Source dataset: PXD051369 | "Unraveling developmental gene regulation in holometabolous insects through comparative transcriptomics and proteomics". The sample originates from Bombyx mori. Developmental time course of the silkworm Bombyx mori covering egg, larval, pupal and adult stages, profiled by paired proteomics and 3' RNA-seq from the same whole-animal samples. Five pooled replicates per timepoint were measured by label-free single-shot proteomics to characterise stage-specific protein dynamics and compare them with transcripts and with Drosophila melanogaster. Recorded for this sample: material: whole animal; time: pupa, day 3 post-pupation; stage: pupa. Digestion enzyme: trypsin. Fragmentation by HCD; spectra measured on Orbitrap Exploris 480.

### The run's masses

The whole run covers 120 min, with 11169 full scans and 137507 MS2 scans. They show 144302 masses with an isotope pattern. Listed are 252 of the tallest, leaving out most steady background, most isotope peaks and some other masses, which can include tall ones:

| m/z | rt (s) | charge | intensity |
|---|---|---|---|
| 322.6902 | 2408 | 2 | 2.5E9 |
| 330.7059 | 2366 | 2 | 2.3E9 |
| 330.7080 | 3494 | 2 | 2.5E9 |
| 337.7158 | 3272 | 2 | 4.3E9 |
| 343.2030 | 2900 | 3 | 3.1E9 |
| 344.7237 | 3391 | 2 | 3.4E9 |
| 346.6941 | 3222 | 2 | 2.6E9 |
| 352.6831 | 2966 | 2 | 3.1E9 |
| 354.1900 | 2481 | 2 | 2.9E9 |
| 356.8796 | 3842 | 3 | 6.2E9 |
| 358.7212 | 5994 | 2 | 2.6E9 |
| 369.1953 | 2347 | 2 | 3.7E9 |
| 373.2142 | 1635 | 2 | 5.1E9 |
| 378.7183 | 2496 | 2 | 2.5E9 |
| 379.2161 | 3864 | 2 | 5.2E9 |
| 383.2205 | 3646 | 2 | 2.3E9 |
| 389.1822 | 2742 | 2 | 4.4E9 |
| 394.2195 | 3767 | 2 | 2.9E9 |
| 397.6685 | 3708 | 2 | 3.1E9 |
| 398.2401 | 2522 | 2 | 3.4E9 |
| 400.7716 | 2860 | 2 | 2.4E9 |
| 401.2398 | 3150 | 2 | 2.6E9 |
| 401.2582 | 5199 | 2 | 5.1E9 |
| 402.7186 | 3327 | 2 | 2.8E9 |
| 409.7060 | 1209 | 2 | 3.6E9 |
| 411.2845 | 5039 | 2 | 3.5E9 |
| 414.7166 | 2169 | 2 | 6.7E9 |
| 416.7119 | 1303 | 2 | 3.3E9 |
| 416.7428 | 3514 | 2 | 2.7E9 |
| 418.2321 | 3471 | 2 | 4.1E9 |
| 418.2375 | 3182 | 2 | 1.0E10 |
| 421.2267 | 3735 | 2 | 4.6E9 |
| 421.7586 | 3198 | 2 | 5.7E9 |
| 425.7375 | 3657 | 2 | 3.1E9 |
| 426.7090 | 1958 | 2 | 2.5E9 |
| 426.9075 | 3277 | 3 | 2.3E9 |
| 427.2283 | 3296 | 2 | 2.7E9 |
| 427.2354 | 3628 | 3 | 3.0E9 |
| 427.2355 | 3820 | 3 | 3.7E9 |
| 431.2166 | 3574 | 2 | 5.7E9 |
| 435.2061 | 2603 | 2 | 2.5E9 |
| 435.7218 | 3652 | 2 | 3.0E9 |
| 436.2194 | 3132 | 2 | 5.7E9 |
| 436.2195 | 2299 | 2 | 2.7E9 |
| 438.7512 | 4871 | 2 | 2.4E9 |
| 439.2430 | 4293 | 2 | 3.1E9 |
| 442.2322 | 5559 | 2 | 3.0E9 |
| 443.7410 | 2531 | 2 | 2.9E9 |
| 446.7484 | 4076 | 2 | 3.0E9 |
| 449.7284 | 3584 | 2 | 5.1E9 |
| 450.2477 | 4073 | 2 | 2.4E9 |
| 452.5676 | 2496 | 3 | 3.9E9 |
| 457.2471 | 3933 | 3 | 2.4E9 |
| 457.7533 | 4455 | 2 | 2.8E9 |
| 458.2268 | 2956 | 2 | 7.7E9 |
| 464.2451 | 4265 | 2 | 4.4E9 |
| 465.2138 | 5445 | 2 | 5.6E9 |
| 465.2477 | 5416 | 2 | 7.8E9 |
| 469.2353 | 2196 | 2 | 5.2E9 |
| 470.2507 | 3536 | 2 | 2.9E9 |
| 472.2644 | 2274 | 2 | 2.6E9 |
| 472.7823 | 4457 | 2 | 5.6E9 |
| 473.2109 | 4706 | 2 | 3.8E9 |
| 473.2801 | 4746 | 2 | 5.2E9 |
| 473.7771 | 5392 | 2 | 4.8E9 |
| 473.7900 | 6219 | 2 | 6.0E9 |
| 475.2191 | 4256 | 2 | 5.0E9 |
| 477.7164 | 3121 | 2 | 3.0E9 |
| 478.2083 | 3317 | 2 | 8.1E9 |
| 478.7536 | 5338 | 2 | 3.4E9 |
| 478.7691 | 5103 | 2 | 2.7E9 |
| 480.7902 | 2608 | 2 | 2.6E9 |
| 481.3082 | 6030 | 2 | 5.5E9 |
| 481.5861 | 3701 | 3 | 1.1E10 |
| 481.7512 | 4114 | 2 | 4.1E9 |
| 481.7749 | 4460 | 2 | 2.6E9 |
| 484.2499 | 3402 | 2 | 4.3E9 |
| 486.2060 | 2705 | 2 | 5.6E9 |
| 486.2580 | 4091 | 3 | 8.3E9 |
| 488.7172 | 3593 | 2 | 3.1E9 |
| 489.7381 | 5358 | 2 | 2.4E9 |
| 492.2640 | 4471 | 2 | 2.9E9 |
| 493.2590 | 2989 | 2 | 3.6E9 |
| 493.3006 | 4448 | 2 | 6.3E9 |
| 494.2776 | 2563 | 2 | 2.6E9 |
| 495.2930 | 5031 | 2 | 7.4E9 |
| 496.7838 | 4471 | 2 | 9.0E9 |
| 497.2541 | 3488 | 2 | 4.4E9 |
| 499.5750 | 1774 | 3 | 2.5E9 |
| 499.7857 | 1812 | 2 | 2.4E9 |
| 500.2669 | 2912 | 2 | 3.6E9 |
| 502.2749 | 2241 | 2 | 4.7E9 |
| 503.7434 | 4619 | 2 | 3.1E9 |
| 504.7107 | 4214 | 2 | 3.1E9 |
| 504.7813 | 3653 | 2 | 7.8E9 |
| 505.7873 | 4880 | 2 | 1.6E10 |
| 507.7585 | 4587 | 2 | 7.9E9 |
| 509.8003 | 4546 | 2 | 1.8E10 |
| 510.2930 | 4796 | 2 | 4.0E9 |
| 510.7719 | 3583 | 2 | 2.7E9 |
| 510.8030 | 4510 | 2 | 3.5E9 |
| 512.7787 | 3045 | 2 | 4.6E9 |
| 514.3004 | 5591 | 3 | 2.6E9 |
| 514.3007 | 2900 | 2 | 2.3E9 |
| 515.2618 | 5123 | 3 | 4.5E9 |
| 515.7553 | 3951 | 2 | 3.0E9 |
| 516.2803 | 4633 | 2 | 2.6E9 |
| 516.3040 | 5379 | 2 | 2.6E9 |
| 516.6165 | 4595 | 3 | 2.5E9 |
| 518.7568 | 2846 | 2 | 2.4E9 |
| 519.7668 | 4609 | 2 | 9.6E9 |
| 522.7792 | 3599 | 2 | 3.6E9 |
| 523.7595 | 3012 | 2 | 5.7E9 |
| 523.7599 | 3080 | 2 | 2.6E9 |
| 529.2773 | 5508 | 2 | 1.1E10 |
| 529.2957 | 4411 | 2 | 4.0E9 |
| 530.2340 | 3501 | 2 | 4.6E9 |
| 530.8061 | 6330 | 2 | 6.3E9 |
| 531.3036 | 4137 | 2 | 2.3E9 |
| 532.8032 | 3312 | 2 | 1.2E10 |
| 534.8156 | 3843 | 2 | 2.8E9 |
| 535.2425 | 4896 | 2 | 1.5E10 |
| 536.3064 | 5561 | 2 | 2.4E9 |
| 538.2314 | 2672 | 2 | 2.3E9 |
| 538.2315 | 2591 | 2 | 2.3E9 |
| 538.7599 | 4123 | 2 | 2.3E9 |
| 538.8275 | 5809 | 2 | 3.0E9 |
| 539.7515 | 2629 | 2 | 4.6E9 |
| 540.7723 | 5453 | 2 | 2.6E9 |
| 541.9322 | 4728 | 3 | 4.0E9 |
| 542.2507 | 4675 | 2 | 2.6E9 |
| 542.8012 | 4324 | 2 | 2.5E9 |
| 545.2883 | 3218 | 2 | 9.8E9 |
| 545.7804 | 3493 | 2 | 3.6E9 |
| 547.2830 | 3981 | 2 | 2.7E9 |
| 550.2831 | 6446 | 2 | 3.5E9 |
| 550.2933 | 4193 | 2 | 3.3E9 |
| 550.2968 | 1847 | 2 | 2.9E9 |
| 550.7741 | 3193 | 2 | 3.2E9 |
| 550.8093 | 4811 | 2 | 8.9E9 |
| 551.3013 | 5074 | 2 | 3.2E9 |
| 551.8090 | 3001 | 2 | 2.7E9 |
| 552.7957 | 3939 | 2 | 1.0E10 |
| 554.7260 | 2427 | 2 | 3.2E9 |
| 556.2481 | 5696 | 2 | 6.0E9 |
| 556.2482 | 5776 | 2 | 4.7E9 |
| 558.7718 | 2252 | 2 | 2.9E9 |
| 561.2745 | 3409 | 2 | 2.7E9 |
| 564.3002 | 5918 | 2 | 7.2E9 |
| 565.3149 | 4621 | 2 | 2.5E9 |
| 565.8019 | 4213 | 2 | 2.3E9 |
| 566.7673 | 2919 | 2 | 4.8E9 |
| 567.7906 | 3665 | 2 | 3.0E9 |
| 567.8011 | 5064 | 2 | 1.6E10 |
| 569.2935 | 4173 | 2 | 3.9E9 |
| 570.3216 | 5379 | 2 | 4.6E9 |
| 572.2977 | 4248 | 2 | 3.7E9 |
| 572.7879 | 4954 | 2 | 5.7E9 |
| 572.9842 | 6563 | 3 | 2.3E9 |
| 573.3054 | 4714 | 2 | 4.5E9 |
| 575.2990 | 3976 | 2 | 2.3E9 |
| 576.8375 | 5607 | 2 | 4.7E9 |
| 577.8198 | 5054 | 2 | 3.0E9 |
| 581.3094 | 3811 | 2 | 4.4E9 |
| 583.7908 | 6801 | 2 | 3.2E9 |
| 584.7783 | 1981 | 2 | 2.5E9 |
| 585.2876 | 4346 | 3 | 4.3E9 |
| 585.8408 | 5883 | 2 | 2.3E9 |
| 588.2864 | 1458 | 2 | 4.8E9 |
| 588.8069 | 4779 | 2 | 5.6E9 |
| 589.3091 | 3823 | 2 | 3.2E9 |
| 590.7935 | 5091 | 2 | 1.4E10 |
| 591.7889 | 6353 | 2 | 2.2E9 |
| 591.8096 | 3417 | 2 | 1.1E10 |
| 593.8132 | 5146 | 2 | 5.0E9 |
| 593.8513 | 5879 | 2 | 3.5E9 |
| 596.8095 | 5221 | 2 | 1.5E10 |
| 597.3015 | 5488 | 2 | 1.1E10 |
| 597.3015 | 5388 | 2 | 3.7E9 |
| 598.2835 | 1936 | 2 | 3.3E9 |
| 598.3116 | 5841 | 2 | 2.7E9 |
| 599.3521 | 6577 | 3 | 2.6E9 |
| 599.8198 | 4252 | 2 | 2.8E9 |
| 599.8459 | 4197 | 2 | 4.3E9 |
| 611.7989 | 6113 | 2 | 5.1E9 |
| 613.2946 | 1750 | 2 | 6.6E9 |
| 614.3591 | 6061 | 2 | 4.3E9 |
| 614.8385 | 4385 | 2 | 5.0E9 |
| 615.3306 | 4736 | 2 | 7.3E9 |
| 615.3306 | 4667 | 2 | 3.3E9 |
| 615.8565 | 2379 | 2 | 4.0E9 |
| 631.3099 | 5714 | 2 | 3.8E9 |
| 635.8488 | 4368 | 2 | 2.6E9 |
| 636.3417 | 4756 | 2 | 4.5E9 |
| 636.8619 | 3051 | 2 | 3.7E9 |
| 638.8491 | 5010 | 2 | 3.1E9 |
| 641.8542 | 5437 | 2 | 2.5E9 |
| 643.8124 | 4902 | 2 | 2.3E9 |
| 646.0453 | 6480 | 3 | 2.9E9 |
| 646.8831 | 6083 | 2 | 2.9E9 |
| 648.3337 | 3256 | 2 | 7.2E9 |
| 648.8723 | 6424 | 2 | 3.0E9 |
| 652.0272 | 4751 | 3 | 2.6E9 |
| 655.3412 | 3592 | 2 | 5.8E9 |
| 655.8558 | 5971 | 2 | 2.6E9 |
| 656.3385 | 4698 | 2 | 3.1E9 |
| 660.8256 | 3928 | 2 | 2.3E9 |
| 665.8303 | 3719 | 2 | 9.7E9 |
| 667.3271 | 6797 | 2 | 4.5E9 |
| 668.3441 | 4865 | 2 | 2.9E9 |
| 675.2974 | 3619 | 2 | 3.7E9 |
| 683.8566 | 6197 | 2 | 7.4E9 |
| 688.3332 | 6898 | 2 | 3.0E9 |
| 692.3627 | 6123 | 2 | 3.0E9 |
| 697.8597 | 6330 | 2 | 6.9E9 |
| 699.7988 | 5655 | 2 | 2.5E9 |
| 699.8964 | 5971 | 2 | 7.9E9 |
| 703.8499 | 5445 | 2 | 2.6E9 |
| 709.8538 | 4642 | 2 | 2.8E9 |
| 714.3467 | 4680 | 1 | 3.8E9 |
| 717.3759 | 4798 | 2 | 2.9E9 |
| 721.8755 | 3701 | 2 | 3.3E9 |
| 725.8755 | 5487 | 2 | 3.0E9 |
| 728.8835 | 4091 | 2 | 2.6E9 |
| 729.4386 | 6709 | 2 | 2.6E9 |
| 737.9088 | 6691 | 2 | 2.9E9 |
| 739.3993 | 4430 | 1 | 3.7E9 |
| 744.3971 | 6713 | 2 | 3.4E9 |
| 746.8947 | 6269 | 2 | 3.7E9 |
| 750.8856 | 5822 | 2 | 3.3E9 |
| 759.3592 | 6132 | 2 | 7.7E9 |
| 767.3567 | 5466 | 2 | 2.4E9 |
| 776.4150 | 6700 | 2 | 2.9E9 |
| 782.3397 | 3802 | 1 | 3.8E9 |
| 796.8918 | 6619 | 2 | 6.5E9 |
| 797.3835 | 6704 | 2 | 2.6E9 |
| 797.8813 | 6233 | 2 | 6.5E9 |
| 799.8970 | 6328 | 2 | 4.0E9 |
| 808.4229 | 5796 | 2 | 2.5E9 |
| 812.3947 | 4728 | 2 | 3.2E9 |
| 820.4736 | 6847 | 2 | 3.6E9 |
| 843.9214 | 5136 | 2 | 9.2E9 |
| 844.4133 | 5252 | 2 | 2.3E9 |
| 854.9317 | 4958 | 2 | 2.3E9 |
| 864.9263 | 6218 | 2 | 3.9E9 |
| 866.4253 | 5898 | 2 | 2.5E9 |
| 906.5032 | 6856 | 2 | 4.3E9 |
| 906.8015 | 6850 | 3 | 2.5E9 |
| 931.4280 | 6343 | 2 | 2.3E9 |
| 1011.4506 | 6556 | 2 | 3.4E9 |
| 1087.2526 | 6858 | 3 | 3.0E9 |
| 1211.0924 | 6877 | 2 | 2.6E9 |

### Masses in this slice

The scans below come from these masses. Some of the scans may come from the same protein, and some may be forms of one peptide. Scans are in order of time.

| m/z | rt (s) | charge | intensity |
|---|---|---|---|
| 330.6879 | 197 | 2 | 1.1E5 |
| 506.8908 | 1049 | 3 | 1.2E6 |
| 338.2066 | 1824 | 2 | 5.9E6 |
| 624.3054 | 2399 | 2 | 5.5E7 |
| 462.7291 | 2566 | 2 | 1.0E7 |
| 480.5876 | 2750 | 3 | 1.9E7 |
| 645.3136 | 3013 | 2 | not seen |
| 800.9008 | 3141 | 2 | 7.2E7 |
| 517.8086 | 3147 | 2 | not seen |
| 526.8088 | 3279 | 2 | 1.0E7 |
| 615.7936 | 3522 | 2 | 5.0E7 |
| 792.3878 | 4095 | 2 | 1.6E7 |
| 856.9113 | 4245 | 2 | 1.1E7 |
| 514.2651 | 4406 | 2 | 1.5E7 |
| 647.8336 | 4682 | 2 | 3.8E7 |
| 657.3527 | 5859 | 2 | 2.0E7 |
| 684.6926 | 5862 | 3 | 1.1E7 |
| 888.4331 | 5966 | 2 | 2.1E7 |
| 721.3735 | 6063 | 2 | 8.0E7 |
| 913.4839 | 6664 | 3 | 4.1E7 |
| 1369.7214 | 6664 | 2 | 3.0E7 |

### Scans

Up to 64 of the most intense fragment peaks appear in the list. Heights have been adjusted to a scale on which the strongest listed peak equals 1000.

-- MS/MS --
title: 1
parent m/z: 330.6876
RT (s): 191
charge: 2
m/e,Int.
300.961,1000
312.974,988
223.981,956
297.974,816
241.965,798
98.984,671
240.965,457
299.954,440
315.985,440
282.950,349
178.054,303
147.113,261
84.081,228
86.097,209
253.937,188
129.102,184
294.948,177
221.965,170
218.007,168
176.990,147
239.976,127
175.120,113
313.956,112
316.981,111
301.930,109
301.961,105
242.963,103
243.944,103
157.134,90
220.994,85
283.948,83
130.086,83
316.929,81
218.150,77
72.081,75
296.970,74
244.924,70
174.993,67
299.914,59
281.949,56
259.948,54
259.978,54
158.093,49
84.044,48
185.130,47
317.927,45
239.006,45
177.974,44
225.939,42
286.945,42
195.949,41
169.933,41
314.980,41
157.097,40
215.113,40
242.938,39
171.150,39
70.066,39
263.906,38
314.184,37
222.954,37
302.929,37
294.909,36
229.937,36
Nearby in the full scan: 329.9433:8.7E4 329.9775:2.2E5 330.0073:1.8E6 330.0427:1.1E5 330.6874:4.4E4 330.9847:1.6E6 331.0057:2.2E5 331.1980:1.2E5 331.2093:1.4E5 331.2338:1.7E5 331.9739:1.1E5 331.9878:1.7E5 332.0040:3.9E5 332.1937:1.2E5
Leading candidate: unassigned

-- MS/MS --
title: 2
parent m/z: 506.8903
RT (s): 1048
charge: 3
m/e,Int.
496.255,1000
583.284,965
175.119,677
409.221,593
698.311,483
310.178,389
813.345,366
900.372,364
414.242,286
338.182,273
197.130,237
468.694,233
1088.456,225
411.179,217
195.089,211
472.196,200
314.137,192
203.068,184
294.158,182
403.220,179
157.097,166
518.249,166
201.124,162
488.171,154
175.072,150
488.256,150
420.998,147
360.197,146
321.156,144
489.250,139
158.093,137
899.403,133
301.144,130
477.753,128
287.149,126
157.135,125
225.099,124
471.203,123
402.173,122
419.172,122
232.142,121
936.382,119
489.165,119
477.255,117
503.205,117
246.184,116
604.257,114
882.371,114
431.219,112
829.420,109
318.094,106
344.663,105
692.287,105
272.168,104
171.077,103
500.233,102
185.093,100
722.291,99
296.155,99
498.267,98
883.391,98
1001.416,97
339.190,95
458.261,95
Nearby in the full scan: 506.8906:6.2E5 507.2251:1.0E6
Leading candidate: VGHHSTSDDSSAYR
Match confidence: confident
Alternatives: nothing close
Labelled peaks:
m/z 157.097: b2
m/z 158.093: y1-NH3
m/z 175.072: int(SS)
m/z 175.119: y1
m/z 195.089: int(GH)
m/z 203.068: int(SD)
m/z 225.099: int(HS)
m/z 294.158: b3
m/z 301.144: b6-H2O^2
m/z 318.094: int(SDD)
m/z 321.156: y2-NH3
m/z 338.182: y2
m/z 344.663: b7-H2O^2
m/z 402.173: b8-H2O^2
m/z 403.220: a4
m/z 409.221: y3
m/z 411.179: b8^2
m/z 431.219: b4
m/z 468.694: b9^2
m/z 496.255: y4
m/z 500.233: b5-H2O
m/z 503.205: b10-H2O^2
m/z 518.249: b5
m/z 583.284: y5
m/z 604.257: y11-H2O^2
m/z 698.311: y6
m/z 813.345: y7
m/z 882.371: y8-H2O
m/z 900.372: y8
m/z 936.382: b9
m/z 1001.416: y9
m/z 1088.456: y10

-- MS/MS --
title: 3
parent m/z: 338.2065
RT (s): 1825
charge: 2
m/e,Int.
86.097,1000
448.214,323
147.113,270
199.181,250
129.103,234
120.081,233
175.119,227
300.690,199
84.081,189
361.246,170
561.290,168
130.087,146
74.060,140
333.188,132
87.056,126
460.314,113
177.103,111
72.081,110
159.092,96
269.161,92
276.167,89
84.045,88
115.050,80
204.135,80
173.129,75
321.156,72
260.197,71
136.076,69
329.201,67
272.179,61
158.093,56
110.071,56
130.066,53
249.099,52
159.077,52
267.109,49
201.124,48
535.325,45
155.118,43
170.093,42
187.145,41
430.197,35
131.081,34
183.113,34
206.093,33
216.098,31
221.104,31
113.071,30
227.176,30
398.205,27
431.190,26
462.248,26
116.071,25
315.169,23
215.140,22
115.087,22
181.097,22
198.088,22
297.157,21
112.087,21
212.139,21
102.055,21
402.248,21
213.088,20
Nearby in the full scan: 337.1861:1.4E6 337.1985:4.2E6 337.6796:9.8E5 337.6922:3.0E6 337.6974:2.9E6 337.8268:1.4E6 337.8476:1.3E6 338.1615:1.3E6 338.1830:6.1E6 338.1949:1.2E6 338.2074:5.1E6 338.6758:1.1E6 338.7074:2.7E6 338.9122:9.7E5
Leading candidate: GGTVTLK
Match confidence: leaning
Alternatives: nothing close
Labelled peaks:
m/z 72.081: immonium V
m/z 74.060: immonium T
m/z 84.081: immonium K-NH3
m/z 86.097: immonium L/I
m/z 87.056: a2
m/z 115.050: b2
m/z 129.103: y1-H2O
m/z 130.087: y1-NH3
m/z 131.081: int(GT-CO)
m/z 147.113: y1
m/z 159.077: int(GT)
m/z 173.129: int(TV-CO)
m/z 183.113: int(TV-H2O)
m/z 187.145: int(TL-CO)
m/z 198.088: b3-H2O
m/z 201.124: int(TV)
m/z 215.140: int(TL)
m/z 216.098: b3
m/z 260.197: y2
m/z 272.179: y5-H2O^2
m/z 297.157: b4-H2O
m/z 300.690: y6-H2O^2
m/z 315.169: b4
m/z 329.201: precursor-H2O^2
m/z 361.246: y3
m/z 398.205: b5-H2O
m/z 460.314: y4

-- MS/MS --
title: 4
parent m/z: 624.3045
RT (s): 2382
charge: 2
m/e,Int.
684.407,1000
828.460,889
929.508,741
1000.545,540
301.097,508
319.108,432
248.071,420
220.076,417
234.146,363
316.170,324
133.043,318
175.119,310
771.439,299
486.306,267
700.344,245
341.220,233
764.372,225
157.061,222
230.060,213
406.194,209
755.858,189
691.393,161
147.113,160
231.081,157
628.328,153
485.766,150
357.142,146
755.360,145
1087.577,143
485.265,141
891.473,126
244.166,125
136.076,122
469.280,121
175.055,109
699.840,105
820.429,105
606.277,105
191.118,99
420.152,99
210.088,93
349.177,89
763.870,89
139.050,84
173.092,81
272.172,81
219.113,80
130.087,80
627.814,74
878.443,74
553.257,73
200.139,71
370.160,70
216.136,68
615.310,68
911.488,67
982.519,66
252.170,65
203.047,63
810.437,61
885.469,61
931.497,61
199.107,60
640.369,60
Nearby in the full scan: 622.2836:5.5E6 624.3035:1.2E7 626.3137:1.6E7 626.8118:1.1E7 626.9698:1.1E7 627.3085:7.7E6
Leading candidate: C[Carbamidomethyl]SATGSPTPTIR
Match confidence: confident
Alternatives: nothing close
Labelled peaks:
m/z 133.043: a1
m/z 173.092: int(AT)
m/z 175.119: y1
m/z 199.107: int(PT)
m/z 220.076: a2
m/z 230.060: b2-H2O
m/z 248.071: b2
m/z 301.097: b3-H2O
m/z 319.108: b3
m/z 420.152: b4
m/z 469.280: y4-NH3
m/z 486.306: y4
m/z 684.407: y6
m/z 771.439: y7
m/z 828.460: y8
m/z 929.508: y9
m/z 1000.545: y10
m/z 1087.577: y11

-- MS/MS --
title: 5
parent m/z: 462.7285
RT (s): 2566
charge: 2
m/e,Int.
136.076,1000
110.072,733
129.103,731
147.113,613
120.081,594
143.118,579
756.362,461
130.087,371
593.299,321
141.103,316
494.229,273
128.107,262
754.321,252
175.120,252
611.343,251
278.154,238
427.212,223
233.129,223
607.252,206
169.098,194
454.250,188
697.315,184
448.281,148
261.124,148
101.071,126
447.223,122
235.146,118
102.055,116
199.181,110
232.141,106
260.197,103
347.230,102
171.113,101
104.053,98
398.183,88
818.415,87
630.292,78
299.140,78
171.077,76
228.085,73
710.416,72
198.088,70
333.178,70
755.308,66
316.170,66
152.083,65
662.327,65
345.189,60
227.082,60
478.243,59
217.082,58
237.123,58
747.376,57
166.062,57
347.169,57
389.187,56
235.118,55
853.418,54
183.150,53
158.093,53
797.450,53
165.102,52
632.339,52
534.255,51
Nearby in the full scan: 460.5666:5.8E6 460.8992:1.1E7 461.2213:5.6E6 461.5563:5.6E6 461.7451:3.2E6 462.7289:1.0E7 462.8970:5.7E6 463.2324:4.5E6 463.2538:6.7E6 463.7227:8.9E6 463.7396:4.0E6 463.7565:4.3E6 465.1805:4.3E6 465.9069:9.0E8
Leading candidate: APYVSEMK
Match confidence: confident
Alternatives: nothing close
Labelled peaks:
m/z 102.055: immonium E
m/z 104.053: immonium M
m/z 129.103: y1-H2O
m/z 130.087: y1-NH3
m/z 136.076: immonium Y
m/z 141.103: a2
m/z 147.113: y1
m/z 169.098: b2
m/z 278.154: y2
m/z 389.187: y3-H2O
m/z 427.212: y7^2
m/z 447.223: int(PYVS)
m/z 494.229: y4
m/z 593.299: y5
m/z 756.362: y6
m/z 853.418: y7
Probable second peptide in the scan: QSVYTSLK, 2+, precursor 463.25. Ions: y2 260.197, y3 347.230, y4 448.281, y5 611.343, y6 710.416

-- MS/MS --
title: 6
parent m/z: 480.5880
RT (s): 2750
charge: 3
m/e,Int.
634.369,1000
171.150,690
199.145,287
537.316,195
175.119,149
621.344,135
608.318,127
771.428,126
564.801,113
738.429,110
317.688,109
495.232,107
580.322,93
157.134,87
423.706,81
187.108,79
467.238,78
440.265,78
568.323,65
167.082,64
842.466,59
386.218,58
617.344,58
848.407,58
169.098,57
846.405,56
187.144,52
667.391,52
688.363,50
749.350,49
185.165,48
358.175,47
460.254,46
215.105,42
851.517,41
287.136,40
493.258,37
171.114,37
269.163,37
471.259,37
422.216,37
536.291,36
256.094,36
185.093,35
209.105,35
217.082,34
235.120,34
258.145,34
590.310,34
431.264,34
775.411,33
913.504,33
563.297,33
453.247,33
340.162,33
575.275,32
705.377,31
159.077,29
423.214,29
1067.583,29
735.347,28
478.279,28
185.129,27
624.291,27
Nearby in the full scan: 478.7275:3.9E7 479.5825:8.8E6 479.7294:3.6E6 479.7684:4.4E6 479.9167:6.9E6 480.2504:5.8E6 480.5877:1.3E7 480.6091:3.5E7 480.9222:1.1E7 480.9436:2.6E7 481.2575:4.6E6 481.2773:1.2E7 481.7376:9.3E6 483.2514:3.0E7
Leading candidate: VDGTDTLAVHNAVK
Match confidence: fairly confident
Alternatives: nothing close
Labelled peaks:
m/z 187.108: a2
m/z 215.105: b2
m/z 431.264: y4
m/z 568.323: y5
m/z 667.391: y6
m/z 738.429: y7
m/z 851.517: y8
m/z 1067.583: y10
Probable second peptide in the scan: VVLGSAAAHPPPPAR, 3+, precursor 480.61. Ions: y1 175.119, b2 199.145, y4 440.265, y5 537.316, y6 634.369, y7 771.428, y8 842.466, y9 913.504

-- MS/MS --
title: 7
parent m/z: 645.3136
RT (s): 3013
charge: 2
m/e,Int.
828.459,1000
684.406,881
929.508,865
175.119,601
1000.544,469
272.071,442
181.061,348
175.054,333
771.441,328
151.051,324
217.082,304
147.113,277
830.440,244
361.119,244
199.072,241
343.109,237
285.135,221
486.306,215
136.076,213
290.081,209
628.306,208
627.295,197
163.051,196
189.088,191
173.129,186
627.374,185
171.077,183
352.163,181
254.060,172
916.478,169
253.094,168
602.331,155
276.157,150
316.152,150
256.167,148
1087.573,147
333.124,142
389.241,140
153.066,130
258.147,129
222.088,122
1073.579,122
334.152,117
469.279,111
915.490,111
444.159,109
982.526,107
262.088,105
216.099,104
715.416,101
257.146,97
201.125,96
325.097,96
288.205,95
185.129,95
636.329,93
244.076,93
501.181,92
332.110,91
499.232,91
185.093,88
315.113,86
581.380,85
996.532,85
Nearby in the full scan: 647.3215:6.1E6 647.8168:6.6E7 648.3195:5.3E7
Against scan 4, the neutral mass is about 42.02 Da heavier. Recurring here: that scan's y1, y4, y6, y7, y8, y9, y10 and y11. Shifted by that mass: scan 4's b2 to 290.081, b3 to 361.119.
Leading candidate: [Acetyl]-C[Carbamidomethyl]SATGSPTPTIR
Match confidence: fairly confident
Alternatives: nothing close
Labelled peaks:
m/z 175.054: a1
m/z 175.119: y1
m/z 185.093: int(SP)
m/z 262.088: a2
m/z 272.071: b2-H2O
m/z 288.205: y2
m/z 290.081: b2
m/z 333.124: a3
m/z 343.109: b3-H2O
m/z 361.119: b3
m/z 444.159: b4-H2O
m/z 469.279: y4-NH3
m/z 486.306: y4
m/z 501.181: b5-H2O
m/z 684.406: y6
m/z 771.441: y7
m/z 828.459: y8
m/z 929.508: y9
m/z 982.526: y10-H2O
m/z 1000.544: y10
m/z 1087.573: y11

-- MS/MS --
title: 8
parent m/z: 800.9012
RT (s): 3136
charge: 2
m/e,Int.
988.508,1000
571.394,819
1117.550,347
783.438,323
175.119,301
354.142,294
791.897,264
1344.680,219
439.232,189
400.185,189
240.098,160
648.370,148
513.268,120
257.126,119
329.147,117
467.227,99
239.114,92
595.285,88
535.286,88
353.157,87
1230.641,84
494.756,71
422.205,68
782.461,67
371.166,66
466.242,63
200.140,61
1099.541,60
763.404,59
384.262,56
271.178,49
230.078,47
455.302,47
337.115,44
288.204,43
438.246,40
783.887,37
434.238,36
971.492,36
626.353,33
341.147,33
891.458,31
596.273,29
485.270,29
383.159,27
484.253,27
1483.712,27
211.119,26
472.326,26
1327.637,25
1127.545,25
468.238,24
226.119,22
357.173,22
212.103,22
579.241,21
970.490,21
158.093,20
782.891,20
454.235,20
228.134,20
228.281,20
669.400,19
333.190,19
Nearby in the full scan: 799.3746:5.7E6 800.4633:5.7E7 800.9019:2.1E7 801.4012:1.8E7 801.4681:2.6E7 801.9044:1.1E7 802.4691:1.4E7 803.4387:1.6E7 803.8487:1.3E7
Leading candidate: QQNIEPQDITTGTR
Match confidence: confident
Alternatives: nothing close
Labelled peaks:
m/z 158.093: y1-NH3
m/z 175.119: y1
m/z 200.140: int(NI-CO)
m/z 226.119: int(PQ)
m/z 228.134: int(NI)
m/z 239.114: b2-H2O
m/z 240.098: b2-NH3
m/z 257.126: b2
m/z 333.190: y3
m/z 341.147: int(PQD)
m/z 353.157: b3-H2O
m/z 354.142: b3-NH3
m/z 371.166: b3
m/z 434.238: y4
m/z 466.242: b4-H2O
m/z 467.227: b4-NH3
m/z 484.253: b4
m/z 494.756: y9^2
m/z 535.286: y5
m/z 595.285: b5-H2O
m/z 596.273: b5-NH3
m/z 648.370: y6
m/z 763.404: y7
m/z 791.897: precursor-H2O^2
m/z 891.458: y8
m/z 970.490: y9-H2O
m/z 971.492: y9-NH3
m/z 988.508: y9
m/z 1099.541: y10-H2O
m/z 1117.550: y10
m/z 1230.641: y11
m/z 1344.680: y12

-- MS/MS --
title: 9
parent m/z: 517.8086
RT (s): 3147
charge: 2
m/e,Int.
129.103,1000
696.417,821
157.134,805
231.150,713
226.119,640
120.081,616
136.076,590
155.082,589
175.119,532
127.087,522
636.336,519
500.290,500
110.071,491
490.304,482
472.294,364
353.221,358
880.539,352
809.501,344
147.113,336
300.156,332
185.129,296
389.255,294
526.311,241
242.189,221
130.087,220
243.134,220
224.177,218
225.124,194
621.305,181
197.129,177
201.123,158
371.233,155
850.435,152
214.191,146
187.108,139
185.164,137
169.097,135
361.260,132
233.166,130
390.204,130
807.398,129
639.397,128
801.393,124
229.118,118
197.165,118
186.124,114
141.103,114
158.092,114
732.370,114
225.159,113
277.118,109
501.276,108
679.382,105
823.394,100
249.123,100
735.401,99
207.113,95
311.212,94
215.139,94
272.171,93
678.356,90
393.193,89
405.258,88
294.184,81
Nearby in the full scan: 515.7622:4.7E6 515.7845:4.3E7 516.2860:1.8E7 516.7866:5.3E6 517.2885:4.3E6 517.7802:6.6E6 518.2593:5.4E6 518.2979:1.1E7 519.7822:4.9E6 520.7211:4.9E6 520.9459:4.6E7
Leading candidate: GPALGLHTLR
Match confidence: confident
Alternatives: nothing close
Labelled peaks:
m/z 110.071: immonium H
m/z 127.087: a2
m/z 155.082: b2
m/z 158.092: y1-NH3
m/z 175.119: y1
m/z 226.119: b3
m/z 389.255: y3
m/z 405.258: y7^2
m/z 526.311: y4
m/z 639.397: y5
m/z 696.417: y6
m/z 809.501: y7
m/z 880.539: y8

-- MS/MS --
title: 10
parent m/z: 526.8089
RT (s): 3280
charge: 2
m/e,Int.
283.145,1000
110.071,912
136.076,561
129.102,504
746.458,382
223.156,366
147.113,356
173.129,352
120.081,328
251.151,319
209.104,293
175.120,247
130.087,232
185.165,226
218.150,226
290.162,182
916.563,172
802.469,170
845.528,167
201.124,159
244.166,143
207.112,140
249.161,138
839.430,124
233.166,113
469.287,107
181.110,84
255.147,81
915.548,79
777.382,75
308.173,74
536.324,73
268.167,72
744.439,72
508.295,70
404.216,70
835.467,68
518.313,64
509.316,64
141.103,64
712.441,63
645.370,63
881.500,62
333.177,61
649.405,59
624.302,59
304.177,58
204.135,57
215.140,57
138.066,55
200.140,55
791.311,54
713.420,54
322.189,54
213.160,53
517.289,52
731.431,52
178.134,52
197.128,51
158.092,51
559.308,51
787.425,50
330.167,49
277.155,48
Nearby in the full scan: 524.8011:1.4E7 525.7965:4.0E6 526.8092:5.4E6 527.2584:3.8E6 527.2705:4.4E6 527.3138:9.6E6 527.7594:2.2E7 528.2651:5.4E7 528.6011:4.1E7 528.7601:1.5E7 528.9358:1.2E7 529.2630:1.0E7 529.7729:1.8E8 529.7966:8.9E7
Leading candidate: HLATLLADAK
Match confidence: confident
Alternatives: nothing close
Labelled peaks:
m/z 110.071: immonium H
m/z 129.102: y1-H2O
m/z 130.087: y1-NH3
m/z 147.113: y1
m/z 200.140: y2-H2O
m/z 201.124: y2-NH3
m/z 218.150: y2
m/z 223.156: a2
m/z 251.151: b2
m/z 304.177: b3-H2O
m/z 322.189: b3
m/z 333.177: y3
m/z 404.216: y4
m/z 518.313: b5-H2O
m/z 536.324: b5
m/z 649.405: b6
m/z 713.420: y7-H2O
m/z 731.431: y7
m/z 802.469: y8
m/z 835.467: b8
m/z 915.548: y9

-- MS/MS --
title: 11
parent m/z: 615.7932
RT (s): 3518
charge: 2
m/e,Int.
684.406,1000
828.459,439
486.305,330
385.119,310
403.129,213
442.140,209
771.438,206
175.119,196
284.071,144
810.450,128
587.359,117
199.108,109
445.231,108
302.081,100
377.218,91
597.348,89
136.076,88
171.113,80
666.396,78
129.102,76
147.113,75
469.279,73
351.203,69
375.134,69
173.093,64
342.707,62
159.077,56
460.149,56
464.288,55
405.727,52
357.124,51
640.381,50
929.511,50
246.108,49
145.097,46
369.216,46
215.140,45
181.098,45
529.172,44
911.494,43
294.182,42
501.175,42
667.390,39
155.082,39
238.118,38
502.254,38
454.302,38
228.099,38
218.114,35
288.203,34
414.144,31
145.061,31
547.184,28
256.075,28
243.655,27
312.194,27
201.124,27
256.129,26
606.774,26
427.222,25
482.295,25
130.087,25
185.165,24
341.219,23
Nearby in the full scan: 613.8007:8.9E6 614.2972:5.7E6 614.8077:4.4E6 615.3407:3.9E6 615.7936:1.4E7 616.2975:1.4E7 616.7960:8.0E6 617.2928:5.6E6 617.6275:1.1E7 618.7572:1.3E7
Against scan 4, this peptide measures about 17.02 Da lighter. Shared peaks include that scan's y1, y4, y6, y7, y8 and y9. Shifted by that mass: that scan's b3 to 302.081, b4 to 403.129.
Leading candidate: C[Pyro-carbamidomethyl]SATGSPTPTIR
Match confidence: leaning
Alternatives: nothing close
Labelled peaks:
m/z 145.061: int(GS)
m/z 145.097: int(AT-CO)
m/z 155.082: int(AT-H2O)
m/z 159.077: int(SA)
m/z 171.113: int(PT-CO)
m/z 173.093: int(AT)
m/z 175.119: y1
m/z 181.098: int(PT-H2O)
m/z 199.108: int(PT)
m/z 215.140: int(TI)
m/z 228.099: int(TGS-H2O)
m/z 246.108: int(TGS)
m/z 284.071: b3-H2O
m/z 288.203: y2
m/z 294.182: int(PTI-H2O)
m/z 302.081: b3
m/z 312.194: int(PTI)
m/z 342.707: y6^2
m/z 375.134: a4
m/z 377.218: y7-H2O^2
m/z 385.119: b4-H2O
m/z 403.129: b4
m/z 405.727: y8-H2O^2
m/z 442.140: b5-H2O
m/z 460.149: b5
m/z 469.279: y4-NH3
m/z 486.305: y4
m/z 529.172: b6-H2O
m/z 547.184: b6
m/z 587.359: y5
m/z 666.396: y6-H2O
m/z 684.406: y6
m/z 771.438: y7
m/z 810.450: y8-H2O
m/z 828.459: y8
m/z 911.494: y9-H2O
m/z 929.511: y9

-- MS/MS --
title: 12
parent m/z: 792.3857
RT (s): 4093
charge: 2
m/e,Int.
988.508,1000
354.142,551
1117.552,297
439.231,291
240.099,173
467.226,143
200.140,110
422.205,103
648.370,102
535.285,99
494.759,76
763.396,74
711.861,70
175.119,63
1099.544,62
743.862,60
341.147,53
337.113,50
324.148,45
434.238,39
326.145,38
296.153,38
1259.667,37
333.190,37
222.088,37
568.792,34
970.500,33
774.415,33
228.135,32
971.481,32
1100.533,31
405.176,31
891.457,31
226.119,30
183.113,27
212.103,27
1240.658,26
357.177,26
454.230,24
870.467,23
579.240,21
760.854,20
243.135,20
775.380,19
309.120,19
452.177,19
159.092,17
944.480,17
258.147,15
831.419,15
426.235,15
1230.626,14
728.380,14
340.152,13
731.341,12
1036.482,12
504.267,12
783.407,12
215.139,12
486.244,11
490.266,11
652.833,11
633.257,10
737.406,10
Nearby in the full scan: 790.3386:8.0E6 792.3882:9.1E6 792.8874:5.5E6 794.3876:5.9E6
Relative to scan 8, this peptide measures about 17.03 Da lighter. Shared peaks include that scan's y5, y6, y7, y8, y9, y9^2, y10 and y11. Shifted by that mass: scan 8's b2 to 240.099, b3 to 354.142, b4 to 467.226.
Leading candidate: [Gln->pyro-Glu]-QQNIEPQDITTGTR
Match confidence: confident
Alternatives: nothing close
Labelled peaks:
m/z 175.119: y1
m/z 200.140: int(NI-CO)
m/z 212.103: a2
m/z 215.139: int(IT)
m/z 222.088: b2-H2O
m/z 226.119: int(PQ)
m/z 228.135: int(NI)
m/z 240.099: b2
m/z 243.135: int(IE)
m/z 326.145: a3
m/z 333.190: y3
m/z 337.113: b3-NH3
m/z 341.147: int(PQD)
m/z 354.142: b3
m/z 357.177: int(NIE)
m/z 434.238: y4
m/z 439.231: a4
m/z 454.230: int(NIEP)
m/z 467.226: b4
m/z 486.244: y9-NH3^2
m/z 494.759: y9^2
m/z 535.285: y5
m/z 579.240: b5-NH3
m/z 648.370: y6
m/z 763.396: y7
m/z 891.457: y8
m/z 970.500: y9-H2O
m/z 971.481: y9-NH3
m/z 988.508: y9
m/z 1099.544: y10-H2O
m/z 1100.533: y10-NH3
m/z 1117.552: y10
m/z 1230.626: y11

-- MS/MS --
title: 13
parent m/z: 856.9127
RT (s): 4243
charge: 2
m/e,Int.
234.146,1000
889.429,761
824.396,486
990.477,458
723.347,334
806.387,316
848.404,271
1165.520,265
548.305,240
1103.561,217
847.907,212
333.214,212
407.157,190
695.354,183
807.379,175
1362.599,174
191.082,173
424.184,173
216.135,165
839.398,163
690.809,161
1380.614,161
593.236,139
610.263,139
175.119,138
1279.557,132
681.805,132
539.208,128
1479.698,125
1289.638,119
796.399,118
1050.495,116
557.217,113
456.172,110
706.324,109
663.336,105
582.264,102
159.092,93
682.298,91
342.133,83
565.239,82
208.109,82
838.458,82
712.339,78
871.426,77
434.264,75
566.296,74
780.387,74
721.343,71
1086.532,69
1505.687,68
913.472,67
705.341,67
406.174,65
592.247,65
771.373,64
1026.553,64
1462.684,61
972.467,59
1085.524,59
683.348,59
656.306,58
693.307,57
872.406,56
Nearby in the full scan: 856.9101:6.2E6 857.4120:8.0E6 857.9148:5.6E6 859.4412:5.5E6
Leading candidate: no peptide assigned

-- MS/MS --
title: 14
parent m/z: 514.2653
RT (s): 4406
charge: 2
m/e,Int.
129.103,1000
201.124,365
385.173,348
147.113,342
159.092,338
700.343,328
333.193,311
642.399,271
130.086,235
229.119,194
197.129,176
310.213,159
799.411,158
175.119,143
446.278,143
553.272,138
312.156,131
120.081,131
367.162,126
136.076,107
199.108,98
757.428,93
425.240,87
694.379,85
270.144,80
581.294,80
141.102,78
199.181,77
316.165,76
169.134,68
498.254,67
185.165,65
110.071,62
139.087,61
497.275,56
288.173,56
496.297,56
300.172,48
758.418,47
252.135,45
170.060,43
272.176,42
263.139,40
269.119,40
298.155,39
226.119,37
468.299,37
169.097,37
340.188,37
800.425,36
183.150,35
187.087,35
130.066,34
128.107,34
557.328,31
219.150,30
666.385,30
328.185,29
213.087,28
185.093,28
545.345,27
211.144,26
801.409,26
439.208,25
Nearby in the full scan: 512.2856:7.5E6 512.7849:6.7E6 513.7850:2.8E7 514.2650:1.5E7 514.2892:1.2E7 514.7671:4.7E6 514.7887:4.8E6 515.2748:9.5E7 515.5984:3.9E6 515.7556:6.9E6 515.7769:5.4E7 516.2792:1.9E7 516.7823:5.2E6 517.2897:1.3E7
Leading candidate: DLVFSQYR
Match confidence: tentative
Alternatives: nothing close
Labelled peaks:
m/z 120.081: immonium F
m/z 136.076: immonium Y
m/z 175.119: y1
m/z 201.124: a2
m/z 229.119: b2
m/z 328.185: b3
m/z 553.272: y4
m/z 700.343: y5
m/z 799.411: y6

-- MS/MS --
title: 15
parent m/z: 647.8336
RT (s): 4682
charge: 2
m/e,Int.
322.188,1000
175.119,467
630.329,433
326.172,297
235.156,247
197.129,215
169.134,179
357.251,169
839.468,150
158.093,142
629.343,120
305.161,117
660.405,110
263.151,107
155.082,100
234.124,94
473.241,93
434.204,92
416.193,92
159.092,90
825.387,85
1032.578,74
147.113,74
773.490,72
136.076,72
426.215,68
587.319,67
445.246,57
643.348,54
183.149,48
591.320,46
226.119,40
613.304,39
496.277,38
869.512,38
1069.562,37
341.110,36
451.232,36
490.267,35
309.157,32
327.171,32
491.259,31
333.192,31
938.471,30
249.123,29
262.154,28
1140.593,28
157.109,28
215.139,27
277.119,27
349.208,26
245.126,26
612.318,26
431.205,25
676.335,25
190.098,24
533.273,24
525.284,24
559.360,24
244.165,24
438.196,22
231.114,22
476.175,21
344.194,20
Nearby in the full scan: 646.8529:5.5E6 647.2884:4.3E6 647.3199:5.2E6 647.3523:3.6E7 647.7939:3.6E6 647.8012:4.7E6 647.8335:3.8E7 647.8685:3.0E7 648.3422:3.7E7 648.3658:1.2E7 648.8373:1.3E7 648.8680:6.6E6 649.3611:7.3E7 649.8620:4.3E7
Leading candidate: GPATEPVFFTTK
Match confidence: fairly confident
Alternatives: nothing close
Labelled peaks:
m/z 147.113: y1
m/z 155.082: b2
m/z 226.119: b3
m/z 309.157: b4-H2O
m/z 327.171: b4
m/z 349.208: y3
m/z 438.196: b5-H2O
m/z 496.277: y4
m/z 643.348: y5
m/z 839.468: y7
m/z 1069.562: y9
m/z 1140.593: y10

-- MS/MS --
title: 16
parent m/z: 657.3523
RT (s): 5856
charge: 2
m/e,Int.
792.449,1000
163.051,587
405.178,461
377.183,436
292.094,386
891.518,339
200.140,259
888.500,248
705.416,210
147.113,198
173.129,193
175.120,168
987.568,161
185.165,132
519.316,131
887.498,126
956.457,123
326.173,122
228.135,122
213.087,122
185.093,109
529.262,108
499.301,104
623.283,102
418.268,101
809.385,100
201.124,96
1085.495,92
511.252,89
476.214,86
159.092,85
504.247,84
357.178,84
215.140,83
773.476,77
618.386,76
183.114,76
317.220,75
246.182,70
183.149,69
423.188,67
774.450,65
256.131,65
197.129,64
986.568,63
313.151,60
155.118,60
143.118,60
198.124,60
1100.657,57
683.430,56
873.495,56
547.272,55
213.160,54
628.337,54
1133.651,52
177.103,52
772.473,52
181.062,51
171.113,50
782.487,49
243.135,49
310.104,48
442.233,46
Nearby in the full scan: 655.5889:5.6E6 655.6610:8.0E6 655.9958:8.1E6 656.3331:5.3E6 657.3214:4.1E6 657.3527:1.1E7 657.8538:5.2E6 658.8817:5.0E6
Leading candidate: no reliable match

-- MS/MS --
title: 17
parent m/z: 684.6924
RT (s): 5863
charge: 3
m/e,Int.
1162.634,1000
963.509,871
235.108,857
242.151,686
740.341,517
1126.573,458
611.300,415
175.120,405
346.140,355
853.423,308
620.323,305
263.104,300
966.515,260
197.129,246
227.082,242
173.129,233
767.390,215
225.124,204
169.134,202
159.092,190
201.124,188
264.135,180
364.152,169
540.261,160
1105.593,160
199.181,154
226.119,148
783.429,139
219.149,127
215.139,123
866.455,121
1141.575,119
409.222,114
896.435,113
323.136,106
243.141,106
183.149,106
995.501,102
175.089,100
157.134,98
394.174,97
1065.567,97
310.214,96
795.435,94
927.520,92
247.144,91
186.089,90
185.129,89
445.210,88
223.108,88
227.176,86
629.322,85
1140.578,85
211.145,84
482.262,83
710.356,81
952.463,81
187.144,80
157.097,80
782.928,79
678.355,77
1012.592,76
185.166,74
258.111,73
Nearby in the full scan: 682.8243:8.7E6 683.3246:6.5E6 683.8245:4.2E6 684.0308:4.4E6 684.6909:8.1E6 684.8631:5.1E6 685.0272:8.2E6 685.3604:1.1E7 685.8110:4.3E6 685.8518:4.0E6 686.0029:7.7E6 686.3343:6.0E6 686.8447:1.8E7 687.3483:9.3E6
Leading candidate: DFTVANNKPVLIEAMAYR
Match confidence: confident
Alternatives: nothing close
Labelled peaks:
m/z 175.120: y1
m/z 235.108: a2
m/z 263.104: b2
m/z 310.214: int(PVL)
m/z 346.140: b3-H2O
m/z 364.152: b3
m/z 409.222: y3
m/z 445.210: b4-H2O
m/z 540.261: y4
m/z 611.300: y5
m/z 740.341: y6
m/z 795.435: y14^2
m/z 853.423: y7
m/z 966.515: y8
m/z 1065.567: y9
m/z 1162.634: y10

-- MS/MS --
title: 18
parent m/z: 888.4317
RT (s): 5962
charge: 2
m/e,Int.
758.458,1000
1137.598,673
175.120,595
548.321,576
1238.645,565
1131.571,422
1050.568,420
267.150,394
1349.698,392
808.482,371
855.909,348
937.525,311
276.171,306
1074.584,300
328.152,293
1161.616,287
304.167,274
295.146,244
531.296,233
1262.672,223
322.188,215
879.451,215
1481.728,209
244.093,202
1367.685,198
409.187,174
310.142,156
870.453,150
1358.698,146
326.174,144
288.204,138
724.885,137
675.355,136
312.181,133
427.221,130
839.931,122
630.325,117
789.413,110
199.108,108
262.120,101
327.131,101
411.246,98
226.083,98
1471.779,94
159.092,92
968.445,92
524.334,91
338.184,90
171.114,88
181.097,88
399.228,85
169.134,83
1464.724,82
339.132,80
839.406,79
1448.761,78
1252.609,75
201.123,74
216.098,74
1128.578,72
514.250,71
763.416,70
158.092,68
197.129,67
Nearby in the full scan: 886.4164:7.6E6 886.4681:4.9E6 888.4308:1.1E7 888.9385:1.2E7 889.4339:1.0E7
Leading candidate: FFNETSYEPIPIYR
Match confidence: fairly confident
Alternatives: nothing close
Labelled peaks:
m/z 158.092: y1-NH3
m/z 175.120: y1
m/z 216.098: int(NE-CO)
m/z 226.083: int(NE-H2O)
m/z 244.093: int(NE)
m/z 262.120: int(FN)
m/z 267.150: a2
m/z 295.146: b2
m/z 338.184: y2
m/z 409.187: b3
m/z 531.296: y4-NH3
m/z 548.321: y4
m/z 758.458: y6
m/z 1050.568: y8
m/z 1137.598: y9
m/z 1238.645: y10
m/z 1367.685: y11
m/z 1481.728: y12

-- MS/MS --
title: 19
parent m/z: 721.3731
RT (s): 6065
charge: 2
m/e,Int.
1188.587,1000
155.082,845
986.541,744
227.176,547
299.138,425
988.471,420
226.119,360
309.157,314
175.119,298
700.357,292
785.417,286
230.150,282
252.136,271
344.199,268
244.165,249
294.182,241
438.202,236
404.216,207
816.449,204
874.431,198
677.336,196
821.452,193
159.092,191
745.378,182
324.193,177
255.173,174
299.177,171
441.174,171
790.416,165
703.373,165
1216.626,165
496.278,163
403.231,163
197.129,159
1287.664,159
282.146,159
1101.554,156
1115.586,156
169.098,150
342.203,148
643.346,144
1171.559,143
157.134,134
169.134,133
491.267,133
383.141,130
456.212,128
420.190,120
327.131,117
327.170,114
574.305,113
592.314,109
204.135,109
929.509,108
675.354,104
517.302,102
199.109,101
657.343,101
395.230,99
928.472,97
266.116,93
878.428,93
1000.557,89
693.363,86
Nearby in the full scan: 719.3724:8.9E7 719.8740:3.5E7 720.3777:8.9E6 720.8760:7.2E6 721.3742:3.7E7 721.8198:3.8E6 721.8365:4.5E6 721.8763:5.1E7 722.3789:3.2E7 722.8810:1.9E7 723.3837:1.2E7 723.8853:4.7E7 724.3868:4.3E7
Relative to scan 15, this peptide measures about 147.08 Da heavier. Shared peaks include scan 15's b2, b3 and b4. Shifted by that mass: that scan's y3 to 496.278 (y4 here), y4 to 643.346 (y5 here), y5 to 790.416 (y6 here), y7 to 986.541 (y8 here), y9 to 1216.626 (y10 here).
Leading candidate: GPATEPVFFTTKF
Match confidence: confident
Alternatives: nothing close
Labelled peaks:
m/z 155.082: b2
m/z 226.119: b3
m/z 294.182: y2
m/z 309.157: b4-H2O
m/z 327.170: b4
m/z 344.199: int(PVF)
m/z 395.230: y3
m/z 438.202: b5-H2O
m/z 456.212: b5
m/z 491.267: int(PVFF)
m/z 496.278: y4
m/z 592.314: int(PVFFT)
m/z 643.346: y5
m/z 693.363: int(PVFFTT)
m/z 790.416: y6
m/z 986.541: y8
m/z 1115.586: y9
m/z 1216.626: y10
m/z 1287.664: y11

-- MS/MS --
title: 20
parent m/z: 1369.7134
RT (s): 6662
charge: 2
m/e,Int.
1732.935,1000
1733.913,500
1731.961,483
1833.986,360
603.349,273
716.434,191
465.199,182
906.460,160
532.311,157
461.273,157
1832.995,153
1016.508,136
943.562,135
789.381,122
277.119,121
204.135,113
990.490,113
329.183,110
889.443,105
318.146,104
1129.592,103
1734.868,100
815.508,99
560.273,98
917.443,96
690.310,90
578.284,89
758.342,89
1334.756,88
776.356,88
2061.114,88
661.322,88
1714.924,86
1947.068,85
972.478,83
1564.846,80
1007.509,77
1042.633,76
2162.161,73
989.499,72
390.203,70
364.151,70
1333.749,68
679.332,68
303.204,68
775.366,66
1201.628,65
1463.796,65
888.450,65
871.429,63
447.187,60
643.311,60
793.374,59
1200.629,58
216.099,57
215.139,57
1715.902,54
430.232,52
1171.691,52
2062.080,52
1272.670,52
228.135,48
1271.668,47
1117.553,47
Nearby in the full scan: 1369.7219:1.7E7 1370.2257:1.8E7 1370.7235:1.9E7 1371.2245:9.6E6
Leading candidate: TSFELTNLTPATEYQVQVIAAGTVGK
Match confidence: confident
Alternatives: nothing close
Labelled peaks:
m/z 204.135: y2
m/z 215.139: int(LT)
m/z 216.099: int(TN)
m/z 228.135: int(NL)
m/z 277.119: int(FE)
m/z 303.204: y3
m/z 318.146: b3-H2O
m/z 329.183: int(LTN)
m/z 364.151: int(SFE)
m/z 390.203: int(FEL)
m/z 430.232: int(TNLT)
m/z 447.187: b4-H2O
m/z 461.273: y5
m/z 465.199: b4
m/z 532.311: y6
m/z 560.273: b5-H2O
m/z 578.284: b5
m/z 603.349: y7
m/z 661.322: b6-H2O
m/z 679.332: b6
m/z 690.310: int(PATEYQ)
m/z 716.434: y8
m/z 775.366: b7-H2O
m/z 776.356: b7-NH3
m/z 793.374: b7
m/z 815.508: y9
m/z 888.450: b8-H2O
m/z 906.460: b8
m/z 943.562: y10
m/z 989.499: b9-H2O
m/z 990.490: b9-NH3
m/z 1007.509: b9
m/z 1042.633: y11
m/z 1333.749: y13
m/z 1334.756: y13 iso1
m/z 1832.995: y18

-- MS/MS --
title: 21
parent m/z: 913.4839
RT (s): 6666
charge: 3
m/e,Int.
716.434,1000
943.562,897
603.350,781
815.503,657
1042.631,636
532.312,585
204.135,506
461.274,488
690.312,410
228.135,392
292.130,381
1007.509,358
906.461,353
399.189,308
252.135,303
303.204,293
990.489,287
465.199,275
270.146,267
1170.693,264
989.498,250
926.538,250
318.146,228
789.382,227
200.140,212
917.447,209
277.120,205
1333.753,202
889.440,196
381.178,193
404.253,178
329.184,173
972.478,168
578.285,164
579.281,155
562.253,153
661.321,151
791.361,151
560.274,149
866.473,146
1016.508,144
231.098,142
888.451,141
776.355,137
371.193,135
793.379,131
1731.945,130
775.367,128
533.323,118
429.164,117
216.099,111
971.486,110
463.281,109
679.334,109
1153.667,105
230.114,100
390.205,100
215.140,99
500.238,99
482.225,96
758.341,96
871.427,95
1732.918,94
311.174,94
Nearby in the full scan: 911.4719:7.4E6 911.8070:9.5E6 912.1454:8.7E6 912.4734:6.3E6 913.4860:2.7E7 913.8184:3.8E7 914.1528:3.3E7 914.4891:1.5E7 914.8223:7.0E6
Same neutral mass as scan 20, at another charge and at about the same time. The peaks in common include that scan's y5, y6, y7, y8, y9, y10, y11 and y13.
Leading candidate: TSFELTNLTPATEYQVQVIAAGTVGK
Match confidence: confident
Alternatives: nothing close
Labelled peaks:
m/z 200.140: int(NL-CO)
m/z 204.135: y2
m/z 215.140: int(LT)
m/z 216.099: int(TN)
m/z 228.135: int(NL)
m/z 230.114: int(AGT)
m/z 231.098: int(TE)
m/z 252.135: int(TPA-H2O)
m/z 270.146: int(TPA)
m/z 277.120: int(FE)
m/z 292.130: int(YQ)
m/z 303.204: y3
m/z 311.174: int(LTN-H2O)
m/z 318.146: b3-H2O
m/z 329.184: int(LTN)
m/z 371.193: int(TPAT)
m/z 390.205: int(FEL)
m/z 399.189: int(PATE)
m/z 404.253: y4
m/z 461.274: y5
m/z 463.281: y10-H2O^2
m/z 465.199: b4
m/z 532.312: y6
m/z 560.274: b5-H2O
m/z 562.253: int(PATEY)
m/z 578.285: b5
m/z 603.350: y7
m/z 661.321: b6-H2O
m/z 679.334: b6
m/z 690.312: int(PATEYQ)
m/z 716.434: y8
m/z 775.367: b7-H2O
m/z 776.355: b7-NH3
m/z 793.379: b7
m/z 815.503: y9
m/z 866.473: y17^2
m/z 888.451: b8-H2O
m/z 889.440: b8-NH3
m/z 906.461: b8
m/z 926.538: y10-NH3
m/z 943.562: y10
m/z 989.498: b9-H2O
m/z 990.489: b9-NH3
m/z 1007.509: b9
m/z 1042.631: y11
m/z 1153.667: y12-NH3
m/z 1170.693: y12
m/z 1333.753: y13
m/z 1731.945: y17

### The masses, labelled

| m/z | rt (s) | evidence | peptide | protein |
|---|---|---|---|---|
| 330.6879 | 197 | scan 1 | not assigned | - |
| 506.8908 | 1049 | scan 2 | VGHHSTSDDSSAYR | 2-oxoisovalerate dehydrogenase subunit alpha (A0A8R2AND8) |
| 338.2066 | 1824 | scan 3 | GGTVTLK (uncertain) | protein-tyrosine-phosphatase (A0A8R1WPE9), if the peptide is right |
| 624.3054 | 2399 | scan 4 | C[Carbamidomethyl]SATGSPTPTIR | protein-tyrosine-phosphatase (A0A8R1WPE9) |
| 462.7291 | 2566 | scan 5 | APYVSEMK | 2-oxoisovalerate dehydrogenase subunit alpha (A0A8R2AND8) |
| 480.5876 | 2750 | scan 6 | VDGTDTLAVHNAVK | 2-oxoisovalerate dehydrogenase subunit alpha (A0A8R2AND8) |
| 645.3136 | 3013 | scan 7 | [Acetyl]-C[Carbamidomethyl]SATGSPTPTIR | protein-tyrosine-phosphatase (A0A8R1WPE9) |
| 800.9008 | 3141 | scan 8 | QQNIEPQDITTGTR | protein-tyrosine-phosphatase (A0A8R1WPE9) |
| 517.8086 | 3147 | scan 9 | GPALGLHTLR | 2-oxoisovalerate dehydrogenase subunit alpha (A0A8R2AND8) |
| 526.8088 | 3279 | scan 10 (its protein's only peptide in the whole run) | HLATLLADAK | Protein phosphatase 1 regulatory subunit 14B (A0A8R1WKL2) (rests on one peptide) |
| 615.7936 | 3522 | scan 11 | C[Pyro-carbamidomethyl]SATGSPTPTIR (uncertain) | protein-tyrosine-phosphatase (A0A8R1WPE9), if the peptide is right |
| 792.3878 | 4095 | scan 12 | [Gln->pyro-Glu]-QQNIEPQDITTGTR | protein-tyrosine-phosphatase (A0A8R1WPE9) |
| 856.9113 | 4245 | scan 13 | not assigned | - |
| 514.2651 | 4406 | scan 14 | DLVFSQYR (uncertain) | 2-oxoisovalerate dehydrogenase subunit alpha (A0A8R2AND8), if the peptide is right |
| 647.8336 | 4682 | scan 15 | GPATEPVFFTTK | protein-tyrosine-phosphatase (A0A8R1WPE9) |
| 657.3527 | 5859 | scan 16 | not assigned | - |
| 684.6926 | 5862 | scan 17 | DFTVANNKPVLIEAMAYR | 2-oxoisovalerate dehydrogenase subunit alpha (A0A8R2AND8) |
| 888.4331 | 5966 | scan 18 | FFNETSYEPIPIYR | 2-oxoisovalerate dehydrogenase subunit alpha (A0A8R2AND8) |
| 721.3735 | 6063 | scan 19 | GPATEPVFFTTKF | protein-tyrosine-phosphatase (A0A8R1WPE9) |
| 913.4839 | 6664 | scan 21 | TSFELTNLTPATEYQVQVIAAGTVGK | protein-tyrosine-phosphatase (A0A8R1WPE9) |
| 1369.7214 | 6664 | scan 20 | TSFELTNLTPATEYQVQVIAAGTVGK | protein-tyrosine-phosphatase (A0A8R1WPE9) |

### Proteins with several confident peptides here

- Scans 2, 5, 6, 9, 17 and 18: 6 peptides of 2-oxoisovalerate dehydrogenase subunit alpha (A0A8R2AND8). These scans cover residues 66-87, 296-319 and 323-354 of its 454 residues. Scan 14 may belong here too.
- Scans 4, 7, 8, 12, 15, 19, 20 and 21: 5 peptides of protein-tyrosine-phosphatase (A0A8R1WPE9). These scans cover residues 51-62 and 158-210 of its 210 residues. Scans 3 and 11 may belong here too.